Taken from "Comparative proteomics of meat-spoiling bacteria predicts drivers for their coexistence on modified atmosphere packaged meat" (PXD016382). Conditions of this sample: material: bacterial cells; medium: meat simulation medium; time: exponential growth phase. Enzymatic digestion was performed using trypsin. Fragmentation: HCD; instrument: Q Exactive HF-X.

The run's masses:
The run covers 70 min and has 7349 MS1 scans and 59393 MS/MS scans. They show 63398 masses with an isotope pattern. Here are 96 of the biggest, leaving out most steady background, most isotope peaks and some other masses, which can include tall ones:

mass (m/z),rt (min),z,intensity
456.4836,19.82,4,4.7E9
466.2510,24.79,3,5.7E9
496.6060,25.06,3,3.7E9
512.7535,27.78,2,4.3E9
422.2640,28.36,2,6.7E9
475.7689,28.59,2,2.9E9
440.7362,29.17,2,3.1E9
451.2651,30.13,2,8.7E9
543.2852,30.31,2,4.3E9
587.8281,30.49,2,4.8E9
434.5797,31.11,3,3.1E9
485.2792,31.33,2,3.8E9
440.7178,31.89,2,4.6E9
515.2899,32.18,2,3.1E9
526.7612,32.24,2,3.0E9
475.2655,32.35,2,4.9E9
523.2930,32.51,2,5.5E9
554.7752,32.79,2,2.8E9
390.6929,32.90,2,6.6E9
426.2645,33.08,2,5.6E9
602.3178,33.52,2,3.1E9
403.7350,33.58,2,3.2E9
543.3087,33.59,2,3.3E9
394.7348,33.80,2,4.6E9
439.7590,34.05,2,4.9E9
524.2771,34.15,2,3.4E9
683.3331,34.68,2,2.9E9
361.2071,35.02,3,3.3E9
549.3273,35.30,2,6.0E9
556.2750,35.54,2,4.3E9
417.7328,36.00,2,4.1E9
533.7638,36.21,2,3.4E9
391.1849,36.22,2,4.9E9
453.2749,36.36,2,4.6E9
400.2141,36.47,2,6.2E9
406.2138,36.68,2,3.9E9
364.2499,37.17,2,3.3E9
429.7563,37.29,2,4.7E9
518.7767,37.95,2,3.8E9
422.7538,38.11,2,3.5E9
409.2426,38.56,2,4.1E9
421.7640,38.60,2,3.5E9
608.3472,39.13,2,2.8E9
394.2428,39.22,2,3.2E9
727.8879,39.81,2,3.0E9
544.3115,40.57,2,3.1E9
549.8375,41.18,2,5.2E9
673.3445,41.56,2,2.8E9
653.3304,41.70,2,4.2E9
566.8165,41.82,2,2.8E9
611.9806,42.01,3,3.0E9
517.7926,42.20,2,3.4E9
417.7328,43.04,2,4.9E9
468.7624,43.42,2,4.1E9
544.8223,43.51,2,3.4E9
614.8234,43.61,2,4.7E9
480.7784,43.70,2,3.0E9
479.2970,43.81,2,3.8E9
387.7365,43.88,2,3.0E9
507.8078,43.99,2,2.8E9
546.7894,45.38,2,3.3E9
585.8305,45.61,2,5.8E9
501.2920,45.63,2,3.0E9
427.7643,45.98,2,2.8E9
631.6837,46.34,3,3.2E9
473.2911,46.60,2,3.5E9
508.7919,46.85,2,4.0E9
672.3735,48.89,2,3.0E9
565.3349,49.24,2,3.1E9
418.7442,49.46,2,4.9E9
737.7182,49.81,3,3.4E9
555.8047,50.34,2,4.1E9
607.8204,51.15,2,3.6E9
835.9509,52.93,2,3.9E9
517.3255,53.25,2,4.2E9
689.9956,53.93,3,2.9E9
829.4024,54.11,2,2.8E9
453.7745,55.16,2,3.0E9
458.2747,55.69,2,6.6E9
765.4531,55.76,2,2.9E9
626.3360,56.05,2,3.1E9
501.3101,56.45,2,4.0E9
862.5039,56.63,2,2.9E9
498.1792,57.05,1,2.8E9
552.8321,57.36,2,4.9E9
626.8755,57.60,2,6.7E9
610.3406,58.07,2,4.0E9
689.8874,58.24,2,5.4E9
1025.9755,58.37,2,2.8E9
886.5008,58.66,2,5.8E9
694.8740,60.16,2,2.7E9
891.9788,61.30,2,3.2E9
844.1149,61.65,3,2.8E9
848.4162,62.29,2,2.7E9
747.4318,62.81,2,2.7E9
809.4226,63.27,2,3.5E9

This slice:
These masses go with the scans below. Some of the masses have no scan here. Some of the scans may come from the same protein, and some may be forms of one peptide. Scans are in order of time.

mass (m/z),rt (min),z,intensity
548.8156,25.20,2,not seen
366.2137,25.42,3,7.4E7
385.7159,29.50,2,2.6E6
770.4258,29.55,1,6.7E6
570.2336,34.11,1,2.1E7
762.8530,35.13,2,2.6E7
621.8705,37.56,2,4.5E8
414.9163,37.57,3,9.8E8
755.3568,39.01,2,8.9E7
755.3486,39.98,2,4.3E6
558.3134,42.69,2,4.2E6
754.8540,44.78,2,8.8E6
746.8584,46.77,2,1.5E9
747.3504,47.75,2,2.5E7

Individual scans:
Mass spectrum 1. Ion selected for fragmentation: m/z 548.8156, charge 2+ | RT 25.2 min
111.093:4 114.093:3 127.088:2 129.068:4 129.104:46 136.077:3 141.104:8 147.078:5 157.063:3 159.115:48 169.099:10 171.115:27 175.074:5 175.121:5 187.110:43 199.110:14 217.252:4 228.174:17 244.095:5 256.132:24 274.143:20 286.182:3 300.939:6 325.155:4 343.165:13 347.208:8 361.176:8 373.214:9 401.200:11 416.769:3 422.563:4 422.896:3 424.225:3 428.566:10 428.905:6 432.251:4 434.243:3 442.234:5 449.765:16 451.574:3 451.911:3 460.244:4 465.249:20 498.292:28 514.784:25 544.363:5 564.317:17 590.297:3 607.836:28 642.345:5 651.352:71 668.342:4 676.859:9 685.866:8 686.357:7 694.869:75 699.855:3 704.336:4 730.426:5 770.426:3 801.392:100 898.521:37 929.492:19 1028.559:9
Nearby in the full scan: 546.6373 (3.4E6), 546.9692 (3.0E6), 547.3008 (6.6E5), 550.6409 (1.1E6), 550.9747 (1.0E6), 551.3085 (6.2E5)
Suggested sequence: TPPAADQLRK (strong)
Ion assignments: 544.363 = y4 | 730.426 = y6 | 898.521 = y8 | 449.765 = y8++ | 498.292 = y9++ | 199.110 = b2 | 129.104 = y1-H2O | 171.115 = a2

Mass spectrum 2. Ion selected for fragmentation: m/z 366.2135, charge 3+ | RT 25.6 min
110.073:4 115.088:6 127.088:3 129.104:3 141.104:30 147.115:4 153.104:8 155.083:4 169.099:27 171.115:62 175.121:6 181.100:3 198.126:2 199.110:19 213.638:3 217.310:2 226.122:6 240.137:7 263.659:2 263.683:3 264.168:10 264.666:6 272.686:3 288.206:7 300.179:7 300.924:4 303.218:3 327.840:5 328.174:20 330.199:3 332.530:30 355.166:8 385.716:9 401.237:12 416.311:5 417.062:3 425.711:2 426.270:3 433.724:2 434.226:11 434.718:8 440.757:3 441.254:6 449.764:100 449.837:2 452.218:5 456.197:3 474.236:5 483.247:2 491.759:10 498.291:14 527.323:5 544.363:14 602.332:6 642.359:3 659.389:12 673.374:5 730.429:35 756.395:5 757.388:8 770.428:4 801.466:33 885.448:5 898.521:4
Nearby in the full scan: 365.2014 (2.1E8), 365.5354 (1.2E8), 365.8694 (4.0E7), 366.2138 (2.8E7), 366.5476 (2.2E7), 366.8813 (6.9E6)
The same neutral mass as scan 1, in a different charge state and at about the same time. Shared peaks include that scan's b2, y4, y6, y8, y8++ and y9++.
Suggested sequence: TPPAADQLRK (very strong)
Ion assignments: 147.115 = y1 | 303.218 = y2 | 544.363 = y4 | 272.686 = y4++ | 659.389 = y5 | 330.199 = y5++ | 730.429 = y6 | 801.466 = y7 | 401.237 = y7++ | 898.521 = y8 | 449.764 = y8++ | 300.179 = y8+++ | 498.291 = y9++ | 332.530 = y9+++ | 199.110 = b2 | 129.104 = y1-H2O | 642.359 = y5-NH3 | 440.757 = y8-H2O++ | 441.254 = y8-NH3++ | 181.100 = b2-H2O | 171.115 = a2 | 141.104 = int PA-CO | 169.099 = int PA | 240.137 = int PAA | 355.166 = int PAAD | 452.218 = int PPAAD

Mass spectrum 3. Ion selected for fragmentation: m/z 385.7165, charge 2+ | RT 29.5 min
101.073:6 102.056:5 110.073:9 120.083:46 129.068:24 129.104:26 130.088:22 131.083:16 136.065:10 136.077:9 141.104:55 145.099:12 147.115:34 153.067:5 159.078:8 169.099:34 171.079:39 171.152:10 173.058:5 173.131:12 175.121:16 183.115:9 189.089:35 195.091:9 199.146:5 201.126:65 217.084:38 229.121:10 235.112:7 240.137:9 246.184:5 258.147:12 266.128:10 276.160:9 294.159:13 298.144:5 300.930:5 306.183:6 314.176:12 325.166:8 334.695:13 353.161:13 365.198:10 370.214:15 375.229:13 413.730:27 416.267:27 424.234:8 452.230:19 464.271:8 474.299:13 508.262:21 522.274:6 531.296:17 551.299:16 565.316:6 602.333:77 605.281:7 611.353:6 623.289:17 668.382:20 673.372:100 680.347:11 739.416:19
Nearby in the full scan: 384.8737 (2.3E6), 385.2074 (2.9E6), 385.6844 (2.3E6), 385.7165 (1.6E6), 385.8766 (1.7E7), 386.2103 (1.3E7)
Suggested sequence: PAADQLR (strong)
Ion assignments: 175.121 = y1 | 416.267 = y3 | 531.296 = y4 | 602.333 = y5 | 673.372 = y6 | 169.099 = b2 | 240.137 = b3 | 141.104 = a2 | 101.073 = imm(Q)

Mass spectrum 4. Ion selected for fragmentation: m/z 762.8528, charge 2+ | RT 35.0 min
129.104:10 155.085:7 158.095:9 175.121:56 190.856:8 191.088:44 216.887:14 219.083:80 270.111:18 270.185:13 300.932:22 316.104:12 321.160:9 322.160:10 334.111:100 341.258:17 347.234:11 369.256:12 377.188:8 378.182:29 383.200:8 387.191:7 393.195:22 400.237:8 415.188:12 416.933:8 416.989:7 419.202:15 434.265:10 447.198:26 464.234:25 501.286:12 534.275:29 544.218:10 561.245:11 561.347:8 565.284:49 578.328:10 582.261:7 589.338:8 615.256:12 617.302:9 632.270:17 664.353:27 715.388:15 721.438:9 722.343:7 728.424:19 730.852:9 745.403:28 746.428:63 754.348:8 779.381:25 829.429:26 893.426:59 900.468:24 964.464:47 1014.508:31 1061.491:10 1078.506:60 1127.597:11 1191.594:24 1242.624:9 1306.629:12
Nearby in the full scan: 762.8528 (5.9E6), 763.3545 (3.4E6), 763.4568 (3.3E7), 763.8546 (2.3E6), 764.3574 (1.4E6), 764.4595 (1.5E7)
Suggested sequence: M(ox)ADLNANDVTAAM(ox)R (very strong)
Ion assignments: 175.121 = y1 | 322.160 = y2 | 393.195 = y3 | 464.234 = y4 | 565.284 = y5 | 664.353 = y6 | 779.381 = y7 | 893.426 = y8 | 964.464 = y9 | 1078.506 = y10 | 1191.594 = y11 | 1306.629 = y12 | 219.083 = b2 | 334.111 = b3 | 447.198 = b4 | 561.245 = b5 | 158.095 = y1-NH3 | 400.237 = y4-CH4SO | 501.286 = y5-CH4SO | 715.388 = y7-CH4SO | 829.429 = y8-CH4SO | 900.468 = y9-CH4SO | 1014.508 = y10-CH4SO | 1127.597 = y11-CH4SO | 1242.624 = y12-CH4SO | 155.085 = b2-CH4SO | 270.111 = b3-CH4SO | 316.104 = b3-H2O | 383.200 = b4-CH4SO | 544.218 = b5-NH3 | 615.256 = b6-NH3 | 191.088 = a2 | 419.202 = a4 | 730.852 = precursor-CH4SO++ | 387.191 = int DVTA

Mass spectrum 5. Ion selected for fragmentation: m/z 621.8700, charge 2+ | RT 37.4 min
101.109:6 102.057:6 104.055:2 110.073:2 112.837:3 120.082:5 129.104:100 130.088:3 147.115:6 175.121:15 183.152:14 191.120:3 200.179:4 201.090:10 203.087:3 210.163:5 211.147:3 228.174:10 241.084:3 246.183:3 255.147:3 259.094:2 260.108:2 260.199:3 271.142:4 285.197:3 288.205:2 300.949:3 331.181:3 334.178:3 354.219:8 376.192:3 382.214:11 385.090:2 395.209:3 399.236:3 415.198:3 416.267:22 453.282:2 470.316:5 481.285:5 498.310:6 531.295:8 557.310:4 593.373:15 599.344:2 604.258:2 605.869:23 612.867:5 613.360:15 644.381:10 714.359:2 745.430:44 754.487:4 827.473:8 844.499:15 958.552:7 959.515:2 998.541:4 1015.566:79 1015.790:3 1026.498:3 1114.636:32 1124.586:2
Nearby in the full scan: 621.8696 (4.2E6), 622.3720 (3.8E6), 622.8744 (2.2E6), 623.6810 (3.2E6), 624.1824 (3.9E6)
Suggested sequence: KVGNVTLDQIR (very strong)
Ion assignments: 175.121 = y1 | 288.205 = y2 | 416.267 = y3 | 531.295 = y4 | 644.381 = y5 | 745.430 = y6 | 844.499 = y7 | 958.552 = y8 | 1015.566 = y9 | 1114.636 = y10 | 228.174 = b2 | 285.197 = b3 | 399.236 = b4 | 498.310 = b5 | 827.473 = b8 | 998.541 = y9-NH3 | 210.163 = b2-H2O | 211.147 = b2-NH3 | 382.214 = b4-NH3 | 481.285 = b5-NH3 | 101.109 = a1 | 200.179 = a2 | 470.316 = a5 | 612.867 = precursor-H2O++ | 613.360 = precursor-NH3++ | 271.142 = int VGN

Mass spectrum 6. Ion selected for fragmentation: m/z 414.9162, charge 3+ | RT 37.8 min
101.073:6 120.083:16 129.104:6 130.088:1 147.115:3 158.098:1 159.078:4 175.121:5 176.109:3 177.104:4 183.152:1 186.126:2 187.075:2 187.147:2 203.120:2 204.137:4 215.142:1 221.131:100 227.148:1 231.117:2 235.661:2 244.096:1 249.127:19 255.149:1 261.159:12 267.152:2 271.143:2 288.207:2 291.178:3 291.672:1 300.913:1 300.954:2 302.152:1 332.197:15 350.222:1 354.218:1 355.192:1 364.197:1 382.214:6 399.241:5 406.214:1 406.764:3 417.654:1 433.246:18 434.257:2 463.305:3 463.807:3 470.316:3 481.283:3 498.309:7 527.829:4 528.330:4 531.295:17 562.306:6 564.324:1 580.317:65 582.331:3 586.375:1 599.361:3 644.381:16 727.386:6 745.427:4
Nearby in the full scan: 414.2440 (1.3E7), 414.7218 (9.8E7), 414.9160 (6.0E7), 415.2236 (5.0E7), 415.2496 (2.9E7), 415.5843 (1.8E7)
The same neutral mass as scan 5, at another charge and at about the same time. The peaks in common include scan 5's b4, b5, y1, y2, y4, y5 and y6.
Suggested sequence: KVGNVTLDQIR (very strong)
Ion assignments: 175.121 = y1 | 288.207 = y2 | 531.295 = y4 | 644.381 = y5 | 745.427 = y6 | 399.241 = b4 | 498.309 = b5 | 599.361 = b6 | 382.214 = b4-NH3 | 481.283 = b5-NH3 | 582.331 = b6-NH3 | 291.178 = b6-H2O++ | 291.672 = b6-NH3++ | 470.316 = a5 | 101.073 = imm(Q)
Probable second peptide in the scan: TFFTAGGK (2+, m/z 414.72): 147.115 = y1 | 204.137 = y2 | 249.127 = b2 | 261.159 = y3 | 332.197 = y4 | 433.246 = y5 | 580.317 = y6 | 727.386 = y7

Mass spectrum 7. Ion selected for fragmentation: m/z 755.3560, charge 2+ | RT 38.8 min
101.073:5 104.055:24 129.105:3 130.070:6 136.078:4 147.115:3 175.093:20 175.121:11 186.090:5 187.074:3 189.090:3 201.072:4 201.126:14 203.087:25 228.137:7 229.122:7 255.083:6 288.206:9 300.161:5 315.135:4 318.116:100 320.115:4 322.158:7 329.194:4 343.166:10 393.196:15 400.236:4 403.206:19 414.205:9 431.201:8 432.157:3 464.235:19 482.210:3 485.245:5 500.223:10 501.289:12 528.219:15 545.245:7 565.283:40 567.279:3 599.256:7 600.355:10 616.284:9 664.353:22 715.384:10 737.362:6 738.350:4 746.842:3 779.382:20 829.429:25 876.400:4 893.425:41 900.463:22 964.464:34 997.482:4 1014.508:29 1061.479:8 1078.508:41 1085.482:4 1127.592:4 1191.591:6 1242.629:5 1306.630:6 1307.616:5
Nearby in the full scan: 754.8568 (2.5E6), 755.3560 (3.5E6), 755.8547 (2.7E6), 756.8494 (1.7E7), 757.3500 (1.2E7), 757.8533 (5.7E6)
Suggested sequence: MADLNANDVTAAM(ox)R with an M+1 precursor (very strong)
Ion assignments: 175.121 = y1 | 322.158 = y2 | 393.196 = y3 | 464.235 = y4 | 565.283 = y5 | 664.353 = y6 | 779.382 = y7 | 893.425 = y8 | 964.464 = y9 | 1078.508 = y10 | 1191.591 = y11 | 1306.630 = y12 | 203.087 = b2 | 318.116 = b3 | 431.201 = b4 | 545.245 = b5 | 616.284 = b6 | 329.194 = y3-CH4SO | 400.236 = y4-CH4SO | 600.355 = y6-CH4SO | 715.384 = y7-CH4SO | 829.429 = y8-CH4SO | 876.400 = y8-NH3 | 900.463 = y9-CH4SO | 1014.508 = y10-CH4SO | 1061.479 = y10-NH3 | 1127.592 = y11-CH4SO | 1242.629 = y12-CH4SO | 528.219 = b5-NH3 | 599.256 = b6-NH3 | 175.093 = a2 | 403.206 = a4 | 186.090 = int NA | 187.074 = int AD | 201.126 = int VT | 228.137 = int LN | 229.122 = int DL | 300.161 = int ADL | 343.166 = int DLN | 414.205 = int ADLN | 104.055 = imm(M)

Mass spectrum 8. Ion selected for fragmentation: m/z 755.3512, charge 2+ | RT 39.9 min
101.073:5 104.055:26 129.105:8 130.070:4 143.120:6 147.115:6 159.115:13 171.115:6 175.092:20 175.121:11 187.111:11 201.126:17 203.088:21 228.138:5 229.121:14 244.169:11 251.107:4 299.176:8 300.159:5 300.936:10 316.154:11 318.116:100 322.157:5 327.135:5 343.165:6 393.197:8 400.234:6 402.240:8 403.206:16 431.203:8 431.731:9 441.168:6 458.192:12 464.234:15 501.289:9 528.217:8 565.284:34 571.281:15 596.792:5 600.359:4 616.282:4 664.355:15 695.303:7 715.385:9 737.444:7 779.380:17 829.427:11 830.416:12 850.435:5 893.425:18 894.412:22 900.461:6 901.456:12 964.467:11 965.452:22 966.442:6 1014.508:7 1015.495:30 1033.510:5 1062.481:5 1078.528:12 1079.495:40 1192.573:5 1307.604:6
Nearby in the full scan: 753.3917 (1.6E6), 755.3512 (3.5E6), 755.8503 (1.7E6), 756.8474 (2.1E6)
Compared with scan 4, the neutral mass is about 15.00 Da lighter. Recurring here: scan 4's y1, y2, y3, y4, y5, y6 and y7.
Suggested sequence: MADLNAN(deam)DVTAAM(ox)R (strong)
Ion assignments: 175.121 = y1 | 322.157 = y2 | 393.197 = y3 | 464.234 = y4 | 565.284 = y5 | 664.355 = y6 | 779.380 = y7 | 894.412 = y8 | 965.452 = y9 | 1079.495 = y10 | 1192.573 = y11 | 596.792 = y11++ | 1307.604 = y12 | 203.088 = b2 | 318.116 = b3 | 431.203 = b4 | 616.282 = b6 | 400.234 = y4-CH4SO | 600.359 = y6-CH4SO | 715.385 = y7-CH4SO | 830.416 = y8-CH4SO | 1015.495 = y10-CH4SO | 1062.481 = y10-NH3 | 528.217 = b5-NH3 | 175.092 = a2 | 403.206 = a4 | 201.126 = int VT | 228.138 = int LN | 229.121 = int DL | 299.176 = int LNA | 300.159 = int ADL | 316.154 = int DVT | 343.165 = int DLN | 104.055 = imm(M)

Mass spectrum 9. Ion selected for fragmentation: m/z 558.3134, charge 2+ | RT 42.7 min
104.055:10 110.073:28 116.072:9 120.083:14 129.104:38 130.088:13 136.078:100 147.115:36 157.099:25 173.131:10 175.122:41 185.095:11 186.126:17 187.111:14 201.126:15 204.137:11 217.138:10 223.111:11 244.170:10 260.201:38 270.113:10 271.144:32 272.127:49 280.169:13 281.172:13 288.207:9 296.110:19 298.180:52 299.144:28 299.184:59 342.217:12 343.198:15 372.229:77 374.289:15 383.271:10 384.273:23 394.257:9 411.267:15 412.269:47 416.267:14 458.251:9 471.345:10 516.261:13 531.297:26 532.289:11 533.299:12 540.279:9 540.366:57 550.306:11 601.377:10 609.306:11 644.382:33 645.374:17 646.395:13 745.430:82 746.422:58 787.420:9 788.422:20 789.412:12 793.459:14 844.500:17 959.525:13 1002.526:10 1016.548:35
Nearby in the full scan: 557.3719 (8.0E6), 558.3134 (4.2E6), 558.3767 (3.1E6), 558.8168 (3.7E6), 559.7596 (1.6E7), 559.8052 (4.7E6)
Compared with scan 5, the neutral mass is about 127.11 Da lighter. Recurring here: scan 5's y1, y2, y3, y4, y5, y6 and y7. Shifted by that mass: scan 5's b4 to 272.127 (b3 here).
Suggested sequence: VGN(deam)VTLDQIR (very strong)
Ion assignments: 175.122 = y1 | 288.207 = y2 | 416.267 = y3 | 531.297 = y4 | 644.382 = y5 | 745.430 = y6 | 844.500 = y7 | 959.525 = y8 | 1016.548 = y9 | 157.099 = b2 | 272.127 = b3 | 129.104 = a2

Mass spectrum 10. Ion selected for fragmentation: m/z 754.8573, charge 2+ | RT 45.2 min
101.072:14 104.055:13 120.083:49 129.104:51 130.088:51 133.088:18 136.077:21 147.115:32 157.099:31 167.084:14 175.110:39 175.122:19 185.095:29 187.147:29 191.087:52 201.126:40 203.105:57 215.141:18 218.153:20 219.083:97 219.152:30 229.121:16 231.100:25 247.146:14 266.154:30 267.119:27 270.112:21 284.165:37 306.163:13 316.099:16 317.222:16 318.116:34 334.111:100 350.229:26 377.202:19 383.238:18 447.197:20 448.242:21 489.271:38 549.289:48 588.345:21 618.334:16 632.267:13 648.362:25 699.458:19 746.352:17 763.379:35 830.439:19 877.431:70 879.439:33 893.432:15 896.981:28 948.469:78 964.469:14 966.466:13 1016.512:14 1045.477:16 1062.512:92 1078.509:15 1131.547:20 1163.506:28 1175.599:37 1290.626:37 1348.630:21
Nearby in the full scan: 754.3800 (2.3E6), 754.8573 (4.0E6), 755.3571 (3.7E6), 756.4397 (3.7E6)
Against scan 4, the neutral mass is about 15.99 Da lighter. Recurring here: scan 4's b2, b3, b4 and y1. Shifted by that mass: that scan's y2 to 306.163, y3 to 377.202, y4 to 448.242, y5 to 549.289, y6 to 648.362.
Suggested sequence: M(ox)ADLNANDVTAAMR (very strong)
Ion assignments: 175.122 = y1 | 306.163 = y2 | 377.202 = y3 | 448.242 = y4 | 549.289 = y5 | 648.362 = y6 | 763.379 = y7 | 877.431 = y8 | 948.469 = y9 | 1062.512 = y10 | 1175.599 = y11 | 1290.626 = y12 | 219.083 = b2 | 334.111 = b3 | 447.197 = b4 | 270.112 = b3-CH4SO | 316.099 = b3-H2O | 191.087 = a2 | 201.126 = int VT | 229.121 = int DL | 104.055 = imm(M)

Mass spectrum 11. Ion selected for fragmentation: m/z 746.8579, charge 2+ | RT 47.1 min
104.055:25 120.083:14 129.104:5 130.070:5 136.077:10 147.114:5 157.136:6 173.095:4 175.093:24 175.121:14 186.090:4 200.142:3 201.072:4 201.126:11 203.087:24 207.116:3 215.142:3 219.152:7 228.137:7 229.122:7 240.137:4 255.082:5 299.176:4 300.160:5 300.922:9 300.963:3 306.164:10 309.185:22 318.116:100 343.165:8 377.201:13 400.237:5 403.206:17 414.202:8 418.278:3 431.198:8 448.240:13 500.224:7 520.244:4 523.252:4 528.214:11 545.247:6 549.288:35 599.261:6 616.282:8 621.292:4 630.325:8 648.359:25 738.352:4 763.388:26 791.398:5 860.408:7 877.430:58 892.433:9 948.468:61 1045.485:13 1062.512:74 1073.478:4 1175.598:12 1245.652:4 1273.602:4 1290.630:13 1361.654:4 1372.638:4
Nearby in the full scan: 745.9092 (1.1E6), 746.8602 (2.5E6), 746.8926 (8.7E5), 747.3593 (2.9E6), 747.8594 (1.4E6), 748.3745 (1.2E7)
Against scan 10, the neutral mass is about 16.00 Da lighter. Shared peaks include scan 10's y5, y6, y7, y8, y9, y10, y11 and y12. Moved by the same mass: that scan's b2 to 203.087, b3 to 318.116, b4 to 431.198.
Suggested sequence: MADLNANDVTAAMR (very strong)
Ion assignments: 175.121 = y1 | 306.164 = y2 | 377.201 = y3 | 448.240 = y4 | 549.288 = y5 | 648.359 = y6 | 763.388 = y7 | 877.430 = y8 | 948.468 = y9 | 1062.512 = y10 | 1175.598 = y11 | 1290.630 = y12 | 1361.654 = y13 | 203.087 = b2 | 318.116 = b3 | 431.198 = b4 | 545.247 = b5 | 616.282 = b6 | 860.408 = y8-NH3 | 1045.485 = y10-NH3 | 523.252 = y10-NH3++ | 1273.602 = y12-NH3 | 528.214 = b5-NH3 | 599.261 = b6-NH3 | 175.093 = a2 | 403.206 = a4 | 173.095 = int TA | 186.090 = int NA | 200.142 = int LN-CO | 201.126 = int VT | 228.137 = int LN | 229.122 = int DL | 299.176 = int LNA | 300.160 = int ADL | 343.165 = int DLN | 414.202 = int ADLN | 104.055 = imm(M)

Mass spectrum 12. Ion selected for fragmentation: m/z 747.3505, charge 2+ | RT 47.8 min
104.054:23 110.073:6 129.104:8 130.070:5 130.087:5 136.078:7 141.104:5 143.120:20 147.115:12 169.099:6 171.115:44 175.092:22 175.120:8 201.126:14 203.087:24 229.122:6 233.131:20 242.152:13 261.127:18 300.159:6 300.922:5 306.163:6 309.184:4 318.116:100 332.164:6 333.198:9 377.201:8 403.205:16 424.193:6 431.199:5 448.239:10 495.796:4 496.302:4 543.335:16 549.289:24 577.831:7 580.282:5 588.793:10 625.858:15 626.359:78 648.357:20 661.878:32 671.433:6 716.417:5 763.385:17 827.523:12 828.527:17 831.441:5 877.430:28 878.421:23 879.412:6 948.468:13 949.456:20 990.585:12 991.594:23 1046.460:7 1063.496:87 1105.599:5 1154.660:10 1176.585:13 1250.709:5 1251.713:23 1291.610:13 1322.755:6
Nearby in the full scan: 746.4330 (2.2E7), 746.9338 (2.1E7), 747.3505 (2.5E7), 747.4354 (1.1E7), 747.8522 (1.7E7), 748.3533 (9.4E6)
Against scan 11, the neutral mass is about 0.99 Da heavier. The peaks in common include that scan's y2, y3, y4, y5, y6, y7, y8 and y9. Moved by the same mass: scan 11's y10 to 1063.496, y11 to 1176.585, y12 to 1291.610.
Suggested sequence: MADLN(deam)ANDVTAAMR (moderate) or MADLNAN(deam)DVTAAMR (very weak)
The site of the modification is ambiguous.
Ion assignments for the first candidate: 175.120 = y1 | 306.163 = y2 | 377.201 = y3 | 448.239 = y4 | 549.289 = y5 | 648.357 = y6 | 763.385 = y7 | 877.430 = y8 | 948.468 = y9 | 1063.496 = y10 | 1176.585 = y11 | 588.793 = y11++ | 1291.610 = y12 | 203.087 = b2 | 318.116 = b3 | 431.199 = b4 | 1046.460 = b10 | 580.282 = y11-NH3++ | 175.092 = a2 | 403.205 = a4 | 201.126 = int VT | 229.122 = int DL | 300.159 = int ADL | 104.054 = imm(M)

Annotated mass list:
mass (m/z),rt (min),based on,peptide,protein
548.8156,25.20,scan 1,TPPAADQLRK,rplK
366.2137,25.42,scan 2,TPPAADQLRK,rplK
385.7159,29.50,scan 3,PAADQLR,rplK
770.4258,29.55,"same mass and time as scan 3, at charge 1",PAADQLR,rplK
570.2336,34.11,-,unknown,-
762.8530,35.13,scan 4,M(ox)ADLNANDVTAAM(ox)R,rplK
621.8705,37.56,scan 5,KVGNVTLDQIR,rplK
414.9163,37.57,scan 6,KVGNVTLDQIR,rplK
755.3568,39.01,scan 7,MADLNANDVTAAM(ox)R with an M+1 precursor,rplK
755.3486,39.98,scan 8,MADLNAN(deam)DVTAAM(ox)R,rplK
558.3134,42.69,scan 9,VGN(deam)VTLDQIR,rplK
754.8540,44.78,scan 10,M(ox)ADLNANDVTAAMR,rplK
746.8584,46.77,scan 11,MADLNANDVTAAMR,rplK
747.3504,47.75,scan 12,MADLN(deam)ANDVTAAMR (site uncertain),rplK

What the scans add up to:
- Scans 1, 2, 3, 4, 5, 6, 7, 8, 9, 10, 11 and 12: 5 peptides of Large ribosomal subunit protein uL11 (rplK, A0A9Q3XTG7). These scans cover residues 72-81, 94-104 and 111-124 of its 154 residues.